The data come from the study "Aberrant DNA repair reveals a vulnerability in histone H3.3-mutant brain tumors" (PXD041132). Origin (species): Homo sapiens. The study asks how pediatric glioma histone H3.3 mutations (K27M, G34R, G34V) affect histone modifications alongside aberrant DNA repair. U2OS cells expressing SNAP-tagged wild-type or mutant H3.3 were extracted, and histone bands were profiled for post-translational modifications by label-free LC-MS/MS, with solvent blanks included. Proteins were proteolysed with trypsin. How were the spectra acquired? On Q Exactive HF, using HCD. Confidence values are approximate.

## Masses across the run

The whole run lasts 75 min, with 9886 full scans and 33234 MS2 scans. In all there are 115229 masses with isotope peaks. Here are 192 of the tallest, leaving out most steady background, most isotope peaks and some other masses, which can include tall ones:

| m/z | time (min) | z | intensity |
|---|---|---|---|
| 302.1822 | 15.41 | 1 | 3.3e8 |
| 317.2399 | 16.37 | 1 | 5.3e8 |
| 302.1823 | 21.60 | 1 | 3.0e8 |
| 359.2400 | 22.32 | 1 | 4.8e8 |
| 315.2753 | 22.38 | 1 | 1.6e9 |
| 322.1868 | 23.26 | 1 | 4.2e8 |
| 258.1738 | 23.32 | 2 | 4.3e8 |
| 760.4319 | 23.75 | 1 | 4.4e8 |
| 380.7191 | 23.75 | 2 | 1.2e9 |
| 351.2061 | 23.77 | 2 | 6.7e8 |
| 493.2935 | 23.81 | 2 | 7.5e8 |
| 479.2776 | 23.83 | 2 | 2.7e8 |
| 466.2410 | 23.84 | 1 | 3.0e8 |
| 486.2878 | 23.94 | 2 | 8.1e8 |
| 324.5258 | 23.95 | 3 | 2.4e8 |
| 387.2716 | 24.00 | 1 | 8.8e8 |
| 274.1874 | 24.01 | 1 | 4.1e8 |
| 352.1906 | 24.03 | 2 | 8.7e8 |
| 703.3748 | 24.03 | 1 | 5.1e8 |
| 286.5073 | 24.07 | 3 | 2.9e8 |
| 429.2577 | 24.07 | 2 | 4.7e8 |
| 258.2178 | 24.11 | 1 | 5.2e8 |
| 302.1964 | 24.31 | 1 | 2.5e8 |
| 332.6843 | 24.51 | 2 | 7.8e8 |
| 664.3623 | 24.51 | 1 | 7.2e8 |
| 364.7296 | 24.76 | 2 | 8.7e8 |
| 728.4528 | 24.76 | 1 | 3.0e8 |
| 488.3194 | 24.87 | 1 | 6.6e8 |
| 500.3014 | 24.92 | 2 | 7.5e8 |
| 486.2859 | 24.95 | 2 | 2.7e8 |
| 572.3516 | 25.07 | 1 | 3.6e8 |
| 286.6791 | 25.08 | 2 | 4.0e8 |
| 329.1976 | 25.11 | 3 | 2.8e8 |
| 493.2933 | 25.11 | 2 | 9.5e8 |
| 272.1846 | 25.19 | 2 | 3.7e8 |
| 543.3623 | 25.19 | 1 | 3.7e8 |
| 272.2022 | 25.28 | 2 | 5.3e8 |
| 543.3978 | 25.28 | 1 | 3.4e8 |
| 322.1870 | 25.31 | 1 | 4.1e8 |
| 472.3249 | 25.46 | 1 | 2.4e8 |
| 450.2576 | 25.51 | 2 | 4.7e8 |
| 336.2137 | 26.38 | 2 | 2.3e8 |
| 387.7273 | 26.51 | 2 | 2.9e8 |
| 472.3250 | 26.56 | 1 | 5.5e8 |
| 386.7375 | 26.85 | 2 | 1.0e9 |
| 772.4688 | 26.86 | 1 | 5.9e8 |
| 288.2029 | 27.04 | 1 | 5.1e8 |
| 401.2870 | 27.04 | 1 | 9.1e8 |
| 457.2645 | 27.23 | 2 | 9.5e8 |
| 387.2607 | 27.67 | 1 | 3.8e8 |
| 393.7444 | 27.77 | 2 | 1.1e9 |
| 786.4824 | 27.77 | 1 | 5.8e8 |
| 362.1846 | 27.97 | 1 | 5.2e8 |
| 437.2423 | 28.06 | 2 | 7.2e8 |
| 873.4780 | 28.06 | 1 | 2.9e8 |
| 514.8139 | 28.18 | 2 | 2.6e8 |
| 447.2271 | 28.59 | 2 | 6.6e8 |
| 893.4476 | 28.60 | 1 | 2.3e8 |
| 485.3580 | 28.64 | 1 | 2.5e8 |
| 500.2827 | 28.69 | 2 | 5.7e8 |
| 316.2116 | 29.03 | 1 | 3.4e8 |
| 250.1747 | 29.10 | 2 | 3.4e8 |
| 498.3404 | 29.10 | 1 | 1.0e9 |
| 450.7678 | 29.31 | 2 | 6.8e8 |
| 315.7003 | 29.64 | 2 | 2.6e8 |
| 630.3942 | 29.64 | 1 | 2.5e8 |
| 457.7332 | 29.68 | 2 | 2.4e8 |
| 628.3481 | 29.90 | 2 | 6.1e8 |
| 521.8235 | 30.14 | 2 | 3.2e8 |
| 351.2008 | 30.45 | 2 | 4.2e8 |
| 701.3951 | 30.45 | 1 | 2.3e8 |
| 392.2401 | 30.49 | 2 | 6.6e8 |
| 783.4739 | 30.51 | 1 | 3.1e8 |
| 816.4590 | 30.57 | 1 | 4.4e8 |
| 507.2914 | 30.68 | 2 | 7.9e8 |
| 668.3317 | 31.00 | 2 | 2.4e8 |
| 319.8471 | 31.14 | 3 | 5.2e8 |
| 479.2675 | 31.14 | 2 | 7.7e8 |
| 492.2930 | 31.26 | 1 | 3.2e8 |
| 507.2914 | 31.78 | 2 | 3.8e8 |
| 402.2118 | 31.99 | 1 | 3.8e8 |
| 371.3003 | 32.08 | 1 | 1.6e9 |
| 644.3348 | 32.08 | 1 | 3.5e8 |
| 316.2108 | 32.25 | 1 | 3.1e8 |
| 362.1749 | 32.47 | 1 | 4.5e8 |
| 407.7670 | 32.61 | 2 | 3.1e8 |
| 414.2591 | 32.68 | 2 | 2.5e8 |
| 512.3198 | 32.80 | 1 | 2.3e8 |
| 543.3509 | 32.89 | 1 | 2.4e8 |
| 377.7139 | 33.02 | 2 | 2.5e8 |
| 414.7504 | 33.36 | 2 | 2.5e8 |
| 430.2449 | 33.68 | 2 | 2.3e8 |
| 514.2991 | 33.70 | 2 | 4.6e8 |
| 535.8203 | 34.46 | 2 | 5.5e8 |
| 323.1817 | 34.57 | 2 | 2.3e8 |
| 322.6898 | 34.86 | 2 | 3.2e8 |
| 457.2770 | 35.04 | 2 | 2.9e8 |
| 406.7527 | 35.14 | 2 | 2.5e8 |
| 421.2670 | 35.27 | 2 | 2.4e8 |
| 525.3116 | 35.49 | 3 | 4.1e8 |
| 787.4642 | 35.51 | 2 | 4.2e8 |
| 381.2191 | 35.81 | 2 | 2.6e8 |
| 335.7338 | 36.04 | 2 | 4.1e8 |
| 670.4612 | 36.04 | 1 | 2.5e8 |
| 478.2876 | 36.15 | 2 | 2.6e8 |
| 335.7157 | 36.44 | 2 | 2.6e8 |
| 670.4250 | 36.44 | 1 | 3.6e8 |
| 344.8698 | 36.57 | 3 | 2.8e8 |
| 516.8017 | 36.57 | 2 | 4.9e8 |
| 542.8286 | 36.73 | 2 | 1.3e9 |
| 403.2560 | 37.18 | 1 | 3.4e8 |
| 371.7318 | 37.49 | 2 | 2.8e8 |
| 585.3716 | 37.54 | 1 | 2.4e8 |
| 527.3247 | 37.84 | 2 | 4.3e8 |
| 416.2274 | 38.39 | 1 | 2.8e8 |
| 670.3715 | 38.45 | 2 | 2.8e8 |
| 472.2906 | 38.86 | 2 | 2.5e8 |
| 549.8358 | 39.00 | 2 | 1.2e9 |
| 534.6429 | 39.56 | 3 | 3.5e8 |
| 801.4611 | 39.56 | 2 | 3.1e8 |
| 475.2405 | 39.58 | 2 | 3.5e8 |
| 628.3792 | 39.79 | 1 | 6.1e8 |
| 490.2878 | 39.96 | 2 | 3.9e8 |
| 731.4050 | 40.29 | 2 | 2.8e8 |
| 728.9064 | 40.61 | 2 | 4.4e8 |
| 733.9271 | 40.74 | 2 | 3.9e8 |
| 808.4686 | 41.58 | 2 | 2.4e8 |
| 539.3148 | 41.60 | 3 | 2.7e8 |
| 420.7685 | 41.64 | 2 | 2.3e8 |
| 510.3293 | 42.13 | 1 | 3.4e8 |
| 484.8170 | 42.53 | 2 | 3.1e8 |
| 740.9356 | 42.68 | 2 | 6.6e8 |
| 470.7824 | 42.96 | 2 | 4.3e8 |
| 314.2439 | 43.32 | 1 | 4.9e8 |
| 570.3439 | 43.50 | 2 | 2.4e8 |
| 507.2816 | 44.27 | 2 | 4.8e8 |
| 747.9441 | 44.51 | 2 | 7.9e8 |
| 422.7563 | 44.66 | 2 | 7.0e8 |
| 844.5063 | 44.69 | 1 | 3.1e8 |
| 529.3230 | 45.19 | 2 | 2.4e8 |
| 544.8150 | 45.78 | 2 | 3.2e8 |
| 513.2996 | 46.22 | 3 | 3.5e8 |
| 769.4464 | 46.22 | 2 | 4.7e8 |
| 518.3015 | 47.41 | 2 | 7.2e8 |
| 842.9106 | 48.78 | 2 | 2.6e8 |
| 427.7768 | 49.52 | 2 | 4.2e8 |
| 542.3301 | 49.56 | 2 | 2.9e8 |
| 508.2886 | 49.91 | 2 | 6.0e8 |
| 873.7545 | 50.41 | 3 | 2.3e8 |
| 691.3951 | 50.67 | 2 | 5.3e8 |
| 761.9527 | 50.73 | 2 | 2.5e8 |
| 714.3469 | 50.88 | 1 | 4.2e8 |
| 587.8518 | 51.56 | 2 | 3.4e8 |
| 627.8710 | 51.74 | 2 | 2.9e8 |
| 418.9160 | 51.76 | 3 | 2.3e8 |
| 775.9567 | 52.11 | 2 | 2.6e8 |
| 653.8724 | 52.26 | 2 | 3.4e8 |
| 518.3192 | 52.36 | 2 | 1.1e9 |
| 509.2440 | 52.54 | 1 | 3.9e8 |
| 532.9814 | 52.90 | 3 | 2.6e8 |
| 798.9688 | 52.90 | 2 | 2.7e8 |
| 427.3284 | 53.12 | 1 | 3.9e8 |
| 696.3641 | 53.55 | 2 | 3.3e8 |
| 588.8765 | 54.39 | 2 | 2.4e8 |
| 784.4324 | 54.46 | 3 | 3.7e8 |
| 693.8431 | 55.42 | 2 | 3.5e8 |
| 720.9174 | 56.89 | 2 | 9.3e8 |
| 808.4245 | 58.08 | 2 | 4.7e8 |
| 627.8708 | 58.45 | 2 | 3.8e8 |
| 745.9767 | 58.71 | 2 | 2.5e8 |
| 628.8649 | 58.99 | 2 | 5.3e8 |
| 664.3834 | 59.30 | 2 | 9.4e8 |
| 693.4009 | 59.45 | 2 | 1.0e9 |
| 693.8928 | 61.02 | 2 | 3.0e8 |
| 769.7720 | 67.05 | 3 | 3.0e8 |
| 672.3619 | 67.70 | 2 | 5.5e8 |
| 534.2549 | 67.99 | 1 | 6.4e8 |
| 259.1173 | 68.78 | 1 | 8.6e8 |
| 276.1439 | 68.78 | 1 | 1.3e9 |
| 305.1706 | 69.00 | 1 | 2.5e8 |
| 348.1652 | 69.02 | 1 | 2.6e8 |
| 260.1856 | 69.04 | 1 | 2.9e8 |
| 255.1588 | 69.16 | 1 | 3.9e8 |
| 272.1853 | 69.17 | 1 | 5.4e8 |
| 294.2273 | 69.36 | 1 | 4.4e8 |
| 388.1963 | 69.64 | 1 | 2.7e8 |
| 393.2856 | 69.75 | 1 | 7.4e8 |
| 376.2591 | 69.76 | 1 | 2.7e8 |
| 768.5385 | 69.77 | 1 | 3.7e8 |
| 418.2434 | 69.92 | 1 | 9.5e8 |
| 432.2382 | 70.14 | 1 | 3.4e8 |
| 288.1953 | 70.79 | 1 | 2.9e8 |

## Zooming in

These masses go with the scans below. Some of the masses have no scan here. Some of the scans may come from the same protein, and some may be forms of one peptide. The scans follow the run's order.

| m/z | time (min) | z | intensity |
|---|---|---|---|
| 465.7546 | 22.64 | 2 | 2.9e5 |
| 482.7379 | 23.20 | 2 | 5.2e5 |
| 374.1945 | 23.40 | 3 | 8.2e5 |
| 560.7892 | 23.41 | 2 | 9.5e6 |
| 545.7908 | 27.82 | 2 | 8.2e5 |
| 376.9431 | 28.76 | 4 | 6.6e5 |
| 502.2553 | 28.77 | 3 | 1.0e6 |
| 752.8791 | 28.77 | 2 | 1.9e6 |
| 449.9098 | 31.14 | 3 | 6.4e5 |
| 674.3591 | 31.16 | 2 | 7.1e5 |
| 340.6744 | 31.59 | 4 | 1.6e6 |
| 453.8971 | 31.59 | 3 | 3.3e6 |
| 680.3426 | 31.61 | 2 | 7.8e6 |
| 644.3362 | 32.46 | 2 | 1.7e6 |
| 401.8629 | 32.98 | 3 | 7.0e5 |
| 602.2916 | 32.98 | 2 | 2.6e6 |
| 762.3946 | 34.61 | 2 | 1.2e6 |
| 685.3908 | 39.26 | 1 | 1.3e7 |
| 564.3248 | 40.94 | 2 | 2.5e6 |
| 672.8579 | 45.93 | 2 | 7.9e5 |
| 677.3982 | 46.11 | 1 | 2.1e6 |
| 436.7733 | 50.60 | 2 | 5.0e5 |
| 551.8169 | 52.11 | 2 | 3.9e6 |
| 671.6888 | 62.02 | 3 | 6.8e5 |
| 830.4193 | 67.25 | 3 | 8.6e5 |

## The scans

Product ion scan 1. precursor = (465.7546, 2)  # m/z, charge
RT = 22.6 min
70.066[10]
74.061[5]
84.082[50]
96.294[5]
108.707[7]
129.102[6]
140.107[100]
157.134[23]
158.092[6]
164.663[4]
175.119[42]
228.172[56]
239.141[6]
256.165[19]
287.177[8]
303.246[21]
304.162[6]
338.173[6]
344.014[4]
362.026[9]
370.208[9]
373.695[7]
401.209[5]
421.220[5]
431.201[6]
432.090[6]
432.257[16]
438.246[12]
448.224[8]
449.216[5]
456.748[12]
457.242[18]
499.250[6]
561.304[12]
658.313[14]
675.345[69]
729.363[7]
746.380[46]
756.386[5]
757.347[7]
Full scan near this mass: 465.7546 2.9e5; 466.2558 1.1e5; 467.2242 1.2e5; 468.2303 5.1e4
Shortlist:
* K(+56.03)ANEKER (50%)
* (+56.03)-KANEKER (40%)
The doubt is over which residue is modified.
From: Macrophage-capping protein (CAPG, P40121)
Ion assignments (best match):
70.066[10] <?>
74.061[5] <?>
84.082[50] <immonium K-NH3>
96.294[5] <?>
108.707[7] <?>
129.102[6] <?>
140.107[100] <?>
157.134[23] <a1>
158.092[6] <y1-NH3>
164.663[4] <?>
175.119[42] <y1>
228.172[56] <a2>
239.141[6] <b2-NH3>
256.165[19] <b2>
287.177[8] <?>
303.246[21] <?>
304.162[6] <y2>
338.173[6] <y5²⁺>
344.014[4] <?>
362.026[9] <?>
370.208[9] <b3>
373.695[7] <y6²⁺>
401.209[5] <?>
421.220[5] <?>
431.201[6] <?>
432.090[6] <?>
432.257[16] <y3>
438.246[12] <?>
448.224[8] <?>
449.216[5] <?>
456.748[12] <prec-H2O²⁺>
457.242[18] <prec-NH3²⁺>
499.250[6] <b4>
561.304[12] <y4>
658.313[14] <y5-NH3>
675.345[69] <y5>
729.363[7] <y6-NH3>
746.380[46] <y6>
756.386[5] <b6>
757.347[7] <?>

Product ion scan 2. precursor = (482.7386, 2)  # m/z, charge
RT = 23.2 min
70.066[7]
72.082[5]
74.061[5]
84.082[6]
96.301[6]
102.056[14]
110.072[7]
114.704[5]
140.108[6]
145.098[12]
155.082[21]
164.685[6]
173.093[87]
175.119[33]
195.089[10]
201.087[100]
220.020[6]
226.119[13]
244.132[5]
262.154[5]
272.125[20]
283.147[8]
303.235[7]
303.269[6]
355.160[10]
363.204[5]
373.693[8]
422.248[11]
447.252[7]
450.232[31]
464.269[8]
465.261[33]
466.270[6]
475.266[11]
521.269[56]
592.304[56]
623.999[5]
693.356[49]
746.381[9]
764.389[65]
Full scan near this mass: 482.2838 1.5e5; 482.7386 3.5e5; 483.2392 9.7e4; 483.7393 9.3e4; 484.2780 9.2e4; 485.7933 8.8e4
Shortlist:
* AEATAASTSR (99%)
From: Synaptosomal-associated protein 29 (SNAP29, O95721)
Ion assignments:
70.066[7] <?>
72.082[5] <?>
74.061[5] <immonium T>
84.082[6] <?>
96.301[6] <?>
102.056[14] <immonium E>
110.072[7] <?>
114.704[5] <?>
140.108[6] <?>
145.098[12] <?>
155.082[21] <?>
164.685[6] <?>
173.093[87] <a2>
175.119[33] <y1>
195.089[10] <?>
201.087[100] <b2>
220.020[6] <?>
226.119[13] <?>
244.132[5] <a3>
262.154[5] <y2>
272.125[20] <b3>
283.147[8] <?>
303.235[7] <?>
303.269[6] <?>
355.160[10] <b4-H2O>
363.204[5] <y3>
373.693[8] <y8-H2O²⁺>
422.248[11] <?>
447.252[7] <?>
450.232[31] <y4>
464.269[8] <?>
465.261[33] <?>
466.270[6] <?>
475.266[11] <?>
521.269[56] <y5>
592.304[56] <y6>
623.999[5] <?>
693.356[49] <y7>
746.381[9] <y8-H2O>
764.389[65] <y8>

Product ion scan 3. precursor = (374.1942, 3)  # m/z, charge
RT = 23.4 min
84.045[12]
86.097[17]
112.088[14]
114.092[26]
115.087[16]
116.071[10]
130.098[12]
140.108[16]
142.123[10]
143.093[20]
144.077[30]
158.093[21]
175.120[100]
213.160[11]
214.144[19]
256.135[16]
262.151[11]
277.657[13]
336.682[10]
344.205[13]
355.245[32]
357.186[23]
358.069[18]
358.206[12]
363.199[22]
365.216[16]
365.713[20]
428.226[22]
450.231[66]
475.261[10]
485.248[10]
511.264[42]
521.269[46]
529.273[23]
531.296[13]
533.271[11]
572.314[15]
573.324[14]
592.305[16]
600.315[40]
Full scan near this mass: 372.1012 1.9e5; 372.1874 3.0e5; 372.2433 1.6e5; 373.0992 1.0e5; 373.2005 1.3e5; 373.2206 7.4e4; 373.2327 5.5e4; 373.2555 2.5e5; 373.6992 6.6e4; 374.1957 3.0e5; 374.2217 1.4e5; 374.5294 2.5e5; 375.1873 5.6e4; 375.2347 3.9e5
Compared with scan 2, the neutral mass is about 156.10 Da heavier. Shared peaks include that scan's y1, y2, y3, y4, y5 and y6. Shifted by that mass: that scan's b2 to 357.186 (b3 here), b3 to 428.226 (b4 here).
Shortlist:
* RAEATAASTSR (99%)
From: Synaptosomal-associated protein 29 (SNAP29, O95721)
Ion assignments:
84.045[12] <immonium E-H2O>
86.097[17] <?>
112.088[14] <immonium R-NH3>
114.092[26] <?>
115.087[16] <?>
116.071[10] <?>
130.098[12] <?>
140.108[16] <?>
142.123[10] <?>
143.093[20] <?>
144.077[30] <?>
158.093[21] <y1-NH3>
175.120[100] <y1>
213.160[11] <?>
214.144[19] <?>
256.135[16] <b5-H2O²⁺>
262.151[11] <y2>
277.657[13] <?>
336.682[10] <?>
344.205[13] <?>
355.245[32] <?>
357.186[23] <b3>
358.069[18] <?>
358.206[12] <?>
363.199[22] <y3>
365.216[16] <?>
365.713[20] <?>
428.226[22] <b4>
450.231[66] <y4>
475.261[10] <?>
485.248[10] <?>
511.264[42] <b5-H2O>
521.269[46] <y5>
529.273[23] <b5>
531.296[13] <?>
533.271[11] <?>
572.314[15] <a6>
573.324[14] <?>
592.305[16] <y6>
600.315[40] <b6>

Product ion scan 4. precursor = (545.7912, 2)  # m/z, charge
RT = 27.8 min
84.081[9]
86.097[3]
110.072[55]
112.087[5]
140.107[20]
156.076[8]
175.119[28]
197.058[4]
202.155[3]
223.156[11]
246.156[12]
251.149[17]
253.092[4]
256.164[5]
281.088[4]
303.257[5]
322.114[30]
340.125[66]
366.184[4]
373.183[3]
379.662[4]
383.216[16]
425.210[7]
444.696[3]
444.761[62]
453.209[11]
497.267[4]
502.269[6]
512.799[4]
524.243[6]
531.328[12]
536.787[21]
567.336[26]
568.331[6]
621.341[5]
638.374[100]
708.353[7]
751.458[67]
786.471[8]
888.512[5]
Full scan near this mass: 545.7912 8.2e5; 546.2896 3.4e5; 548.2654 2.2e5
Shortlist:
* SDHLAK(+56.03)HAR (90%)
From: Krueppel-like factor 16 (KLF16, Q9BXK1)
Ion assignments:
84.081[9] <?>
86.097[3] <immonium L/I>
110.072[55] <immonium H>
112.087[5] <immonium R-NH3>
140.107[20] <?>
156.076[8] <?>
175.119[28] <y1>
197.058[4] <?>
202.155[3] <?>
223.156[11] <internal-HL-CO>
246.156[12] <y2>
251.149[17] <internal-HL>
253.092[4] <internal-DH>
256.164[5] <internal-AK(+56.03)>
281.088[4] <?>
303.257[5] <?>
322.114[30] <b3-H2O>
340.125[66] <b3>
366.184[4] <y3-NH3>
373.183[3] <?>
379.662[4] <?>
383.216[16] <y3>
425.210[7] <?>
444.696[3] <?>
444.761[62] <y7²⁺>
453.209[11] <b4>
497.267[4] <?>
502.269[6] <?>
512.799[4] <?>
524.243[6] <b5>
531.328[12] <?>
536.787[21] <prec-H2O²⁺>
567.336[26] <y4>
568.331[6] <?>
621.341[5] <y5-NH3>
638.374[100] <y5>
708.353[7] <?>
751.458[67] <y6>
786.471[8] <?>
888.512[5] <y7>

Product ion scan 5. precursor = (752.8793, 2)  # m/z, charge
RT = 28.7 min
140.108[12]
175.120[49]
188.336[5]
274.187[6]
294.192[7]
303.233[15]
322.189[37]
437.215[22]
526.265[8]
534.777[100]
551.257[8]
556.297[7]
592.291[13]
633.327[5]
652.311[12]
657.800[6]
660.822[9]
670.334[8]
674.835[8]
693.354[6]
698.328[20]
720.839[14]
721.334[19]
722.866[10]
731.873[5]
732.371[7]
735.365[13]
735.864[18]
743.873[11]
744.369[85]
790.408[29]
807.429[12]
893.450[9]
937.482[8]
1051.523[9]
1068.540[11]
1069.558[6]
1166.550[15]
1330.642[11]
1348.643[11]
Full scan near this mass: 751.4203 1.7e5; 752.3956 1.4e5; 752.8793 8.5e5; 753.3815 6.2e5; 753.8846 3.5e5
Shortlist:
* K(+56.03)HDNFPHNQRR (85%)
From: Translin-associated protein X (TSNAX, Q99598)
Ion assignments:
140.108[12] <?>
175.120[49] <y1>
188.336[5] <?>
274.187[6] <?>
294.192[7] <a2>
303.233[15] <?>
322.189[37] <b2>
437.215[22] <b3>
526.265[8] <y8-NH3²⁺>
534.777[100] <y8²⁺>
551.257[8] <b4>
556.297[7] <y4-NH3>
592.291[13] <y9²⁺>
633.327[5] <internal-PHNQR>
652.311[12] <y10-NH3²⁺>
657.800[6] <?>
660.822[9] <y10²⁺>
670.334[8] <a5>
674.835[8] <?>
693.354[6] <y5-NH3>
698.328[20] <b5>
720.839[14] <?>
721.334[19] <?>
722.866[10] <?>
731.873[5] <?>
732.371[7] <?>
735.365[13] <?>
735.864[18] <?>
743.873[11] <prec-H2O²⁺>
744.369[85] <prec-NH3²⁺>
790.408[29] <y6-NH3>
807.429[12] <y6>
893.450[9] <?>
937.482[8] <y7-NH3>
1051.523[9] <y8-NH3>
1068.540[11] <y8>
1069.558[6] <?>
1166.550[15] <y9-NH3>
1330.642[11] <b10>
1348.643[11] <?>

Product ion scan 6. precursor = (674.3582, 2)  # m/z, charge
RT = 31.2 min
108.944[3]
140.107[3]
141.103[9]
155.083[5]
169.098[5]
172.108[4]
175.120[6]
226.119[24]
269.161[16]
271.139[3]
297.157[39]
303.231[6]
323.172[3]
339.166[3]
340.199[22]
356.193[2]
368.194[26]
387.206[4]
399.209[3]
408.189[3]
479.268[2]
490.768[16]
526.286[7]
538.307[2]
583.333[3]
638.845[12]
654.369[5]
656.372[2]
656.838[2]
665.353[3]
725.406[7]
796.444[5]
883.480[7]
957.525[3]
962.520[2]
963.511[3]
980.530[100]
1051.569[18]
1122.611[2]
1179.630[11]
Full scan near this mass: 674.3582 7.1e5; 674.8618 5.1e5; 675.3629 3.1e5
Shortlist:
* APGAAPSAAAK(+56.03)SHR (90%)
From: Krueppel-like factor 16 (KLF16, Q9BXK1)
Ion assignments:
108.944[3] <?>
140.107[3] <?>
141.103[9] <a2>
155.083[5] <internal-PG>
169.098[5] <b2>
172.108[4] <?>
175.120[6] <y1>
226.119[24] <b3>
269.161[16] <a4>
271.139[3] <?>
297.157[39] <b4>
303.231[6] <?>
323.172[3] <?>
339.166[3] <?>
340.199[22] <a5>
356.193[2] <?>
368.194[26] <b5>
387.206[4] <?>
399.209[3] <y3>
408.189[3] <?>
479.268[2] <?>
490.768[16] <y9²⁺>
526.286[7] <y10²⁺>
538.307[2] <?>
583.333[3] <y4>
638.845[12] <y13²⁺>
654.369[5] <y5>
656.372[2] <?>
656.838[2] <?>
665.353[3] <prec-H2O²⁺>
725.406[7] <y6>
796.444[5] <y7>
883.480[7] <y8>
957.525[3] <?>
962.520[2] <y9-H2O>
963.511[3] <y9-NH3>
980.530[100] <y9>
1051.569[18] <y10>
1122.611[2] <y11>
1179.630[11] <y12>

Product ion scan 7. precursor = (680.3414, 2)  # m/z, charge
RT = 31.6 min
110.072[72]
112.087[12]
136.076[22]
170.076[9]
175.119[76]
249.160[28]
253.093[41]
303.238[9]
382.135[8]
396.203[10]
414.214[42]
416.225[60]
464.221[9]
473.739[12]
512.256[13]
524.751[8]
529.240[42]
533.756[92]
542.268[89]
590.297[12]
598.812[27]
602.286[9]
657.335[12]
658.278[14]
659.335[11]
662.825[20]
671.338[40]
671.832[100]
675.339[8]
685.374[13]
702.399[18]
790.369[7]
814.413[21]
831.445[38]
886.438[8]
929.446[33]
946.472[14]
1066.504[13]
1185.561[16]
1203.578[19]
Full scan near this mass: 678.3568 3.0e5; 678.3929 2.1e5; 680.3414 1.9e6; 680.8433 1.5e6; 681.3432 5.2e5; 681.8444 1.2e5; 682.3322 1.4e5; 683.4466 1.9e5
Shortlist:
* YLHDESGLNRR (99%)
From: Septin-2 (SEPTIN2, Q15019)
Ion assignments:
110.072[72] <immonium H>
112.087[12] <immonium R-NH3>
136.076[22] <immonium Y>
170.076[9] <?>
175.119[76] <y1>
249.160[28] <a2>
253.093[41] <internal-HD>
303.238[9] <?>
382.135[8] <internal-HDE>
396.203[10] <b3-H2O>
414.214[42] <b3>
416.225[60] <y7²⁺>
464.221[9] <?>
473.739[12] <y8²⁺>
512.256[13] <?>
524.751[8] <?>
529.240[42] <b4>
533.756[92] <y9-NH3²⁺>
542.268[89] <y9²⁺>
590.297[12] <y10-NH3²⁺>
598.812[27] <y10²⁺>
602.286[9] <?>
657.335[12] <?>
658.278[14] <b5>
659.335[11] <?>
662.825[20] <?>
671.338[40] <prec-H2O²⁺>
671.832[100] <prec-NH3²⁺>
675.339[8] <?>
685.374[13] <y6-NH3>
702.399[18] <y6>
790.369[7] <?>
814.413[21] <y7-NH3>
831.445[38] <y7>
886.438[8] <?>
929.446[33] <y8-NH3>
946.472[14] <y8>
1066.504[13] <y9-NH3>
1185.561[16] <b10>
1203.578[19] <?>

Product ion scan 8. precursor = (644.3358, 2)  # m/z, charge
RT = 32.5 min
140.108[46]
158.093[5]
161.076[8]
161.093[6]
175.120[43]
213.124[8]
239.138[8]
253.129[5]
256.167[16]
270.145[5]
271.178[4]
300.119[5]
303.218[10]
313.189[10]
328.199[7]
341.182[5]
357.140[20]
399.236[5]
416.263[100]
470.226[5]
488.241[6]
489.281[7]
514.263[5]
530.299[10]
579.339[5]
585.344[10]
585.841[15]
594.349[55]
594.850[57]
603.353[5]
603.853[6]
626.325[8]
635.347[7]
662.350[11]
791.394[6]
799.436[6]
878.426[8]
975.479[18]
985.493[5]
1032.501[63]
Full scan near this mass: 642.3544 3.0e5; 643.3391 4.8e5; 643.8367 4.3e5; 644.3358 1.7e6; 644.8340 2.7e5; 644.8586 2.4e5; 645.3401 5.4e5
Shortlist:
* AK(+56.03)GPSESSK(+56.03)ER (80%)
From: D-aminoacyl-tRNA deacylase 1 (DTD1, Q8TEA8), if the peptide is right
Ion assignments:
140.108[46] <?>
158.093[5] <y1-NH3>
161.076[8] <?>
161.093[6] <?>
175.120[43] <y1>
213.124[8] <?>
239.138[8] <b2-NH3>
253.129[5] <?>
256.167[16] <b2>
270.145[5] <?>
271.178[4] <?>
300.119[5] <?>
303.218[10] <?>
313.189[10] <b3>
328.199[7] <?>
341.182[5] <?>
357.140[20] <?>
399.236[5] <?>
416.263[100] <?>
470.226[5] <?>
488.241[6] <y8²⁺>
489.281[7] <?>
514.263[5] <?>
530.299[10] <?>
579.339[5] <?>
585.344[10] <?>
585.841[15] <?>
594.349[55] <?>
594.850[57] <?>
603.353[5] <?>
603.853[6] <?>
626.325[8] <?>
635.347[7] <?>
662.350[11] <y5>
791.394[6] <y6>
799.436[6] <?>
878.426[8] <y7>
975.479[18] <y8>
985.493[5] <?>
1032.501[63] <y9>

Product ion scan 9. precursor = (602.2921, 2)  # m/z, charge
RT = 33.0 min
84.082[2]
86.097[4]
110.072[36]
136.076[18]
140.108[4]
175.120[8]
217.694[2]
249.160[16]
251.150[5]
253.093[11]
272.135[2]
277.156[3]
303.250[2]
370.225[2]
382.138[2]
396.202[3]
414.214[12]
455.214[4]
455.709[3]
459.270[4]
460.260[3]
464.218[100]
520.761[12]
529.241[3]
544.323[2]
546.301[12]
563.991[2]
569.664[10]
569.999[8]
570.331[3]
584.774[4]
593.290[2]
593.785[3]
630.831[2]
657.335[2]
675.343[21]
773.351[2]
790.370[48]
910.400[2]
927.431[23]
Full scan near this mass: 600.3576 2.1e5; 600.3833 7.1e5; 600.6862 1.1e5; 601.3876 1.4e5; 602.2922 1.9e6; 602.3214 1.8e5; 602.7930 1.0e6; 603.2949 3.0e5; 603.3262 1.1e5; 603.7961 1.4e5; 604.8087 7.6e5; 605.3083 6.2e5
Relative to scan 7, this peptide measures about 156.10 Da lighter. Shared peaks include scan 7's b3, b4 and y1. Moved by the same mass, divided by the ion's charge: scan 7's y6 to 546.301 (y5 here), y7 to 675.343 (y6 here), y8 to 790.370 (y7 here), y9²⁺ to 464.218 (y8²⁺ here), y10²⁺ to 520.761 (y9²⁺ here).
Shortlist:
* YLHDESGLNR (99%)
From: Septin-2 (SEPTIN2, Q15019)
Ion assignments:
84.082[2] <?>
86.097[4] <immonium L/I>
110.072[36] <immonium H>
136.076[18] <immonium Y>
140.108[4] <?>
175.120[8] <y1>
217.694[2] <?>
249.160[16] <a2>
251.150[5] <internal-LH>
253.093[11] <internal-HD>
272.135[2] <y2-NH3>
277.156[3] <b2>
303.250[2] <?>
370.225[2] <?>
382.138[2] <internal-HDE>
396.202[3] <b3-H2O>
414.214[12] <b3>
455.214[4] <y8-H2O²⁺>
455.709[3] <y8-NH3²⁺>
459.270[4] <y4>
460.260[3] <?>
464.218[100] <y8²⁺>
520.761[12] <y9²⁺>
529.241[3] <b4>
544.323[2] <?>
546.301[12] <y5>
563.991[2] <?>
569.664[10] <?>
569.999[8] <?>
570.331[3] <?>
584.774[4] <?>
593.290[2] <prec-H2O²⁺>
593.785[3] <prec-NH3²⁺>
630.831[2] <?>
657.335[2] <y6-H2O>
675.343[21] <y6>
773.351[2] <y7-NH3>
790.370[48] <y7>
910.400[2] <y8-NH3>
927.431[23] <y8>

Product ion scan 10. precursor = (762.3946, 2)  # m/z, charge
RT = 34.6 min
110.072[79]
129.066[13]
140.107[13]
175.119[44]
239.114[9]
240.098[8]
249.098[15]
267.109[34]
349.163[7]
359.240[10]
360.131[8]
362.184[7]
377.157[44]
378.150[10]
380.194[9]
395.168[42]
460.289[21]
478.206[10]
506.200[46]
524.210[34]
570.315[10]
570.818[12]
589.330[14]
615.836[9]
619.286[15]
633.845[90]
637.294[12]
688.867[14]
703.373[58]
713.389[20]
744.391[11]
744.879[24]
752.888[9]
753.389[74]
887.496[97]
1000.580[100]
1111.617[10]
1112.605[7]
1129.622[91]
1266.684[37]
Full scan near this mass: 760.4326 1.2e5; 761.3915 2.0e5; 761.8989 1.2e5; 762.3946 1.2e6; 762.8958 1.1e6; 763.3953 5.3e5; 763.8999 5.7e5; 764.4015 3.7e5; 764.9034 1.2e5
Shortlist:
* EQHEIK(+56.03)NETK(+56.03)R (90%)
From: Ashwin (C2orf49, Q9BVC5)
Ion assignments:
110.072[79] <immonium H>
129.066[13] <?>
140.107[13] <?>
175.119[44] <y1>
239.114[9] <internal-HE-CO>
240.098[8] <b2-H2O>
249.098[15] <internal-HE-H2O>
267.109[34] <internal-HE>
349.163[7] <?>
359.240[10] <y2>
360.131[8] <?>
362.184[7] <internal-HEI-H2O>
377.157[44] <b3-H2O>
378.150[10] <?>
380.194[9] <internal-HEI>
395.168[42] <b3>
460.289[21] <y3>
478.206[10] <?>
506.200[46] <b4-H2O>
524.210[34] <b4>
570.315[10] <?>
570.818[12] <?>
589.330[14] <y4>
615.836[9] <?>
619.286[15] <b5-H2O>
633.845[90] <y9²⁺>
637.294[12] <b5>
688.867[14] <y10-H2O²⁺>
703.373[58] <y5>
713.389[20] <?>
744.391[11] <?>
744.879[24] <?>
752.888[9] <?>
753.389[74] <prec-H2O²⁺>
887.496[97] <y6>
1000.580[100] <y7>
1111.617[10] <y8-H2O>
1112.605[7] <y8-NH3>
1129.622[91] <y8>
1266.684[37] <y9>

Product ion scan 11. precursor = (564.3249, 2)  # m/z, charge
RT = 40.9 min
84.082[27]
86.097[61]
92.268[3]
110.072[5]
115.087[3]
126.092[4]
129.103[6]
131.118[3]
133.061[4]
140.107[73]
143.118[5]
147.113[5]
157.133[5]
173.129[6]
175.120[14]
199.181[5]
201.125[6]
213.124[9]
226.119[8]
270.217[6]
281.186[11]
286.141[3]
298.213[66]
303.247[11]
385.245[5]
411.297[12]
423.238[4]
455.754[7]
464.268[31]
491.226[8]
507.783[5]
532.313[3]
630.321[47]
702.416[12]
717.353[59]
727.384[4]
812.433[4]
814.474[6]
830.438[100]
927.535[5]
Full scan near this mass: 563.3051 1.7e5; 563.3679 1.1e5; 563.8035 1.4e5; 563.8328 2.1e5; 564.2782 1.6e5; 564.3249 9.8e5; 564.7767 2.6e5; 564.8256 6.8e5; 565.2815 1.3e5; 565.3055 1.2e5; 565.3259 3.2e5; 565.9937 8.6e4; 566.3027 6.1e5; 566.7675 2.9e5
Shortlist:
* LK(+56.03)LSPSPSSR (90%)
From: Lamin-B1 (LMNB1, P20700) (or a close relative)
Ion assignments:
84.082[27] <?>
86.097[61] <immonium L/I>
92.268[3] <?>
110.072[5] <?>
115.087[3] <?>
126.092[4] <?>
129.103[6] <?>
131.118[3] <?>
133.061[4] <?>
140.107[73] <?>
143.118[5] <?>
147.113[5] <?>
157.133[5] <?>
173.129[6] <internal-LS-CO>
175.120[14] <y1>
199.181[5] <?>
201.125[6] <internal-LS>
213.124[9] <?>
226.119[8] <?>
270.217[6] <a2>
281.186[11] <b2-NH3>
286.141[3] <?>
298.213[66] <b2>
303.247[11] <?>
385.245[5] <internal-K(+56.03)LS>
411.297[12] <b3>
423.238[4] <?>
455.754[7] <?>
464.268[31] <?>
491.226[8] <?>
507.783[5] <y9²⁺>
532.313[3] <?>
630.321[47] <y6>
702.416[12] <?>
717.353[59] <y7>
727.384[4] <?>
812.433[4] <y8-H2O>
814.474[6] <?>
830.438[100] <y8>
927.535[5] <?>

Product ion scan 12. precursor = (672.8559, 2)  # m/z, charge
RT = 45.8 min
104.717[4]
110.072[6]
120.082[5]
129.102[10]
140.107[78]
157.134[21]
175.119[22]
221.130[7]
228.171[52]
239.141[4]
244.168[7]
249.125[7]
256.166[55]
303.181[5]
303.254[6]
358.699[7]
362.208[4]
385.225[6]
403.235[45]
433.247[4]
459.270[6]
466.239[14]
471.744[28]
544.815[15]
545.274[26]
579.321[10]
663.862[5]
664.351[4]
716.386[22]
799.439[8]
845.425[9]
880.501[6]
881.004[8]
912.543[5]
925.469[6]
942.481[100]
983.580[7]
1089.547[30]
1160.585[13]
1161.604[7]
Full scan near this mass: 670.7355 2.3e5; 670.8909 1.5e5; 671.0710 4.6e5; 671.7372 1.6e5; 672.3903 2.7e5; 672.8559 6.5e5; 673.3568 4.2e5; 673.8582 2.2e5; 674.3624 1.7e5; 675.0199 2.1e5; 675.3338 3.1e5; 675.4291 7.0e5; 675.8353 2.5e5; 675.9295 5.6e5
Shortlist:
* K(+56.03)AFPEHLYQR (70%)
* (+56.03)-KAFPEHLYQR (20%)
The doubt is over which residue is modified.
From: Dihydropyrimidinase-related protein 1 (CRMP1, Q14194)
Ion assignments (best match):
104.717[4] <?>
110.072[6] <immonium H>
120.082[5] <immonium F>
129.102[10] <?>
140.107[78] <?>
157.134[21] <a1>
175.119[22] <y1>
221.130[7] <?>
228.171[52] <a2>
239.141[4] <b2-NH3>
244.168[7] <?>
249.125[7] <?>
256.166[55] <b2>
303.181[5] <y2>
303.254[6] <?>
358.699[7] <y5²⁺>
362.208[4] <?>
385.225[6] <b3-H2O>
403.235[45] <b3>
433.247[4] <?>
459.270[6] <?>
466.239[14] <y3>
471.744[28] <y7²⁺>
544.815[15] <?>
545.274[26] <y8²⁺>
579.321[10] <y4>
663.862[5] <prec-H2O²⁺>
664.351[4] <prec-NH3²⁺>
716.386[22] <y5>
799.439[8] <?>
845.425[9] <y6>
880.501[6] <?>
881.004[8] <?>
912.543[5] <?>
925.469[6] <?>
942.481[100] <y7>
983.580[7] <?>
1089.547[30] <y8>
1160.585[13] <y9>
1161.604[7] <?>

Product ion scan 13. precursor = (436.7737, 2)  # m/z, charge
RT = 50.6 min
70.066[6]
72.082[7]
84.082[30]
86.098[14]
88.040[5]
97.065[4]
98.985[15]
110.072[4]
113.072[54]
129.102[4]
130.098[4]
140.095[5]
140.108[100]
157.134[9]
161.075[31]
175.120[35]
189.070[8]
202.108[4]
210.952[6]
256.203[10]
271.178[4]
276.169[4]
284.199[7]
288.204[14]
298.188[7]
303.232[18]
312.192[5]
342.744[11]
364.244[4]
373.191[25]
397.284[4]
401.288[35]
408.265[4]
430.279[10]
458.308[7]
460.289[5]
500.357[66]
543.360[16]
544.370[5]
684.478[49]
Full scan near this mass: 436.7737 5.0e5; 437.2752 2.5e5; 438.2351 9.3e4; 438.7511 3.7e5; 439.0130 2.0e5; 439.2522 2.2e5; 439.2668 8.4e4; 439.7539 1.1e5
Shortlist:
* GMK(+56.03)VLLR (90%)
From: Ephrin-B3 (EFNB3, Q15768)
Ion assignments:
70.066[6] <?>
72.082[7] <immonium V>
84.082[30] <?>
86.098[14] <immonium L/I>
88.040[5] <?>
97.065[4] <?>
98.985[15] <?>
110.072[4] <?>
113.072[54] <?>
129.102[4] <?>
130.098[4] <?>
140.095[5] <?>
140.108[100] <?>
157.134[9] <?>
161.075[31] <a2>
175.120[35] <y1>
189.070[8] <b2>
202.108[4] <?>
210.952[6] <?>
256.203[10] <internal-K(+56.03)V-CO>
271.178[4] <y2-NH3>
276.169[4] <?>
284.199[7] <internal-K(+56.03)V>
288.204[14] <y2>
298.188[7] <?>
303.232[18] <?>
312.192[5] <?>
342.744[11] <y5²⁺>
364.244[4] <?>
373.191[25] <b3>
397.284[4] <internal-K(+56.03)VL>
401.288[35] <y3>
408.265[4] <y6²⁺>
430.279[10] <?>
458.308[7] <?>
460.289[5] <?>
500.357[66] <y4>
543.360[16] <?>
544.370[5] <?>
684.478[49] <y5>

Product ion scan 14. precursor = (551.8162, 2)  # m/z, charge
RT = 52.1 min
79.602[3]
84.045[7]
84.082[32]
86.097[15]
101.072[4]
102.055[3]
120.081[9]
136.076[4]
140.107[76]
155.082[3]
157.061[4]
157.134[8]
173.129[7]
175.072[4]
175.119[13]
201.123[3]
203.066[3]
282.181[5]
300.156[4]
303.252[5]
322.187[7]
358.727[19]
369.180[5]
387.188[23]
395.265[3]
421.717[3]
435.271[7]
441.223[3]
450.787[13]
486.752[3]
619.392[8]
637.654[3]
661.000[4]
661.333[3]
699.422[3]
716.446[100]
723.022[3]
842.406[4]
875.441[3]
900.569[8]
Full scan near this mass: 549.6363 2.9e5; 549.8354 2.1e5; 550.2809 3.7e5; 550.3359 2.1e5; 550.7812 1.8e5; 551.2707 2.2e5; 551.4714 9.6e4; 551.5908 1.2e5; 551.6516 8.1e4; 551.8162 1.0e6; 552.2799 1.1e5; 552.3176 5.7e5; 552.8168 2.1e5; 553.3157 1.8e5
Shortlist:
* SDK(+56.03)PK(+56.03)LFR (90%)
From: Selenoprotein F (SELENOF, O60613)
Ion assignments:
79.602[3] <?>
84.045[7] <?>
84.082[32] <?>
86.097[15] <immonium L/I>
101.072[4] <?>
102.055[3] <?>
120.081[9] <immonium F>
136.076[4] <?>
140.107[76] <?>
155.082[3] <?>
157.061[4] <?>
157.134[8] <?>
173.129[7] <?>
175.072[4] <a2>
175.119[13] <y1>
201.123[3] <?>
203.066[3] <b2>
282.181[5] <internal-K(+56.03)P>
300.156[4] <internal-DK(+56.03)>
303.252[5] <?>
322.187[7] <y2>
358.727[19] <y5²⁺>
369.180[5] <b3-H2O>
387.188[23] <b3>
395.265[3] <internal-PK(+56.03)L>
421.717[3] <?>
435.271[7] <y3>
441.223[3] <?>
450.787[13] <y6²⁺>
486.752[3] <?>
619.392[8] <y4>
637.654[3] <?>
661.000[4] <?>
661.333[3] <?>
699.422[3] <y5-NH3>
716.446[100] <y5>
723.022[3] <?>
842.406[4] <?>
875.441[3] <?>
900.569[8] <y6>

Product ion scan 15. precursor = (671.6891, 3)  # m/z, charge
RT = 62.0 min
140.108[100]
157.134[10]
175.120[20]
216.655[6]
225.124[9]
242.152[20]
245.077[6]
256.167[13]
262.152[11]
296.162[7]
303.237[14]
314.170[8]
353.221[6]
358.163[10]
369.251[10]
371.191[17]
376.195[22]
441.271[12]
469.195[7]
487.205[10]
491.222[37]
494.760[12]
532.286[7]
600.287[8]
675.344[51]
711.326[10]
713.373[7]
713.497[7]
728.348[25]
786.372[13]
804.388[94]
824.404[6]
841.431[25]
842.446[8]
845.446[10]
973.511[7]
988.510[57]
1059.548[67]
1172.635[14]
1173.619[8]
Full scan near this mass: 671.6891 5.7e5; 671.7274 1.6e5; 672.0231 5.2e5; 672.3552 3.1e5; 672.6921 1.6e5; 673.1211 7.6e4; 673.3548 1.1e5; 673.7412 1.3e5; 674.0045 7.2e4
Shortlist:
* IQELEDLLAK(+56.03)EK(+56.03)DNSR (90%)
From: Lamin-B1 (LMNB1, P20700)
Ion assignments:
140.108[100] <?>
157.134[10] <?>
175.120[20] <y1>
216.655[6] <?>
225.124[9] <b2-NH3>
242.152[20] <b2>
245.077[6] <internal-ED>
256.167[13] <internal-AK(+56.03)>
262.152[11] <y2>
296.162[7] <internal-K(+56.03)E-H2O>
303.237[14] <?>
314.170[8] <internal-K(+56.03)E>
353.221[6] <?>
358.163[10] <internal-LED>
369.251[10] <internal-LAK(+56.03)>
371.191[17] <b3>
376.195[22] <y3>
441.271[12] <?>
469.195[7] <?>
487.205[10] <internal-ELED>
491.222[37] <y4>
494.760[12] <y7²⁺>
532.286[7] <?>
600.287[8] <?>
675.344[51] <y5>
711.326[10] <b6-NH3>
713.373[7] <?>
713.497[7] <?>
728.348[25] <b6>
786.372[13] <y6-H2O>
804.388[94] <y6>
824.404[6] <b7-NH3>
841.431[25] <b7>
842.446[8] <?>
845.446[10] <?>
973.511[7] <?>
988.510[57] <y7>
1059.548[67] <y8>
1172.635[14] <y9>
1173.619[8] <?>

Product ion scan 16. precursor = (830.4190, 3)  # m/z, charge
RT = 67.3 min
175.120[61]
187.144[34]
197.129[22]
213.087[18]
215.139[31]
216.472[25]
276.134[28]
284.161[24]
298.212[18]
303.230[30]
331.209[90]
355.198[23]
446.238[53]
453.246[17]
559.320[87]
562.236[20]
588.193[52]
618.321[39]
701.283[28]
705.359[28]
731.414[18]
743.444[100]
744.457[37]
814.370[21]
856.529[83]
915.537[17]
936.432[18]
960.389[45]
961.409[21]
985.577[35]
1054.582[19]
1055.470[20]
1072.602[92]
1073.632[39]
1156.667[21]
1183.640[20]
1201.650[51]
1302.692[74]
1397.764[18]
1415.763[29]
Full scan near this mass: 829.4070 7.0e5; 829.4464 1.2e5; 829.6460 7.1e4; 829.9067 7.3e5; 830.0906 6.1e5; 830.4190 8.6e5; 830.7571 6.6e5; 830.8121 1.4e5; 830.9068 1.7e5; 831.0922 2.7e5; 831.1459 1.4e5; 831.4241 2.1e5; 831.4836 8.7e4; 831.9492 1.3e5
Shortlist:
* ITSAPDMEDILTESEIK(+56.03)LDGVR with an M+1 precursor (90%)
From: Translin-associated protein X (TSNAX, Q99598)
Ion assignments:
175.120[61] <y1>
187.144[34] <a2>
197.129[22] <b2-H2O>
213.087[18] <internal-PD>
215.139[31] <b2>
216.472[25] <?>
276.134[28] <?>
284.161[24] <b3-H2O>
298.212[18] <internal-IK(+56.03)>
303.230[30] <?>
331.209[90] <y3>
355.198[23] <b4-H2O>
446.238[53] <y4>
453.246[17] <?>
559.320[87] <y5>
562.236[20] <?>
588.193[52] <?>
618.321[39] <?>
701.283[28] <internal-PDMEDI>
705.359[28] <?>
731.414[18] <?>
743.444[100] <y6>
744.457[37] <?>
814.370[21] <?>
856.529[83] <y7>
915.537[17] <?>
936.432[18] <?>
960.389[45] <b9>
961.409[21] <?>
985.577[35] <y8>
1054.582[19] <y9-H2O>
1055.470[20] <b10-H2O>
1072.602[92] <y9>
1073.632[39] <?>
1156.667[21] <?>
1183.640[20] <y10-H2O>
1201.650[51] <y10>
1302.692[74] <y11>
1397.764[18] <y12-H2O>
1415.763[29] <y12>

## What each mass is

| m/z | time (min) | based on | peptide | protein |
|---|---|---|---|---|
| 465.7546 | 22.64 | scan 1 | K(+56.03)ANEKER (site uncertain) | CAPG |
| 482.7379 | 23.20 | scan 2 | AEATAASTSR | SNAP29 |
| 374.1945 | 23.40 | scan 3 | RAEATAASTSR | SNAP29 |
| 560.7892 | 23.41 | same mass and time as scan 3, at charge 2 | RAEATAASTSR | SNAP29 |
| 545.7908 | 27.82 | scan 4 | SDHLAK(+56.03)HAR | KLF16 |
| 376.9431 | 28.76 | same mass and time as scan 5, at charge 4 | K(+56.03)HDNFPHNQRR | TSNAX |
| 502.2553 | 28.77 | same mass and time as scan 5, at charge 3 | K(+56.03)HDNFPHNQRR | TSNAX |
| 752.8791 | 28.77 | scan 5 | K(+56.03)HDNFPHNQRR | TSNAX |
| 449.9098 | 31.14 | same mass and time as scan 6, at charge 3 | APGAAPSAAAK(+56.03)SHR | KLF16 |
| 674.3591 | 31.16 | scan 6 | APGAAPSAAAK(+56.03)SHR | KLF16 |
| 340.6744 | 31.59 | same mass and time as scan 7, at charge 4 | YLHDESGLNRR | SEPTIN2 |
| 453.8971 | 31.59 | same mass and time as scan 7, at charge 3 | YLHDESGLNRR | SEPTIN2 |
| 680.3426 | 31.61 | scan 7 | YLHDESGLNRR | SEPTIN2 |
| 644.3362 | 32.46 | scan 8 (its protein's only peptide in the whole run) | AK(+56.03)GPSESSK(+56.03)ER (uncertain) | DTD1, if the peptide is right (rests on one peptide) |
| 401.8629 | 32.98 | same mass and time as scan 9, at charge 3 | YLHDESGLNR | SEPTIN2 |
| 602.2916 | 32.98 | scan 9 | YLHDESGLNR | SEPTIN2 |
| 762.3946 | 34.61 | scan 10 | EQHEIK(+56.03)NETK(+56.03)R | C2orf49 |
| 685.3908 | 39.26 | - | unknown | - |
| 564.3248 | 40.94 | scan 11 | LK(+56.03)LSPSPSSR | LMNB1 (or a close relative) |
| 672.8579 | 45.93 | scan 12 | K(+56.03)AFPEHLYQR (site uncertain) | CRMP1 |
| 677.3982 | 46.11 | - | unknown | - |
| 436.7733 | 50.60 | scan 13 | GMK(+56.03)VLLR | EFNB3 |
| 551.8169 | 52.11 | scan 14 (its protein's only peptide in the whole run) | SDK(+56.03)PK(+56.03)LFR | SELENOF (rests on one peptide) |
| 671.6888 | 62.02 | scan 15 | IQELEDLLAK(+56.03)EK(+56.03)DNSR | LMNB1 |
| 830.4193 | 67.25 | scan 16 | ITSAPDMEDILTESEIK(+56.03)LDGVR with an M+1 precursor | TSNAX |

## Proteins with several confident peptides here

- Scans 2 and 3: 2 peptides of Synaptosomal-associated protein 29 (SNAP29, O95721). These scans cover residues 52-62 of its 258 residues.
- Scans 4 and 6: 2 peptides of Krueppel-like factor 16 (KLF16, Q9BXK1). These scans cover residues 115-128 and 199-207 of its 252 residues.
- Scans 5 and 16: 2 peptides of Translin-associated protein X (TSNAX, Q99598). These scans cover residues 14-24 and 77-98 of its 290 residues.
- Scans 7 and 9: 2 peptides of Septin-2 (SEPTIN2, Q15019). These scans cover residues 129-139 of its 361 residues.
- Scans 11 and 15: 2 peptides of Lamin-B1 (LMNB1, P20700). These scans cover residues 321-336 and 388-397 of its 586 residues. 1 of the peptides could also come from a close relative.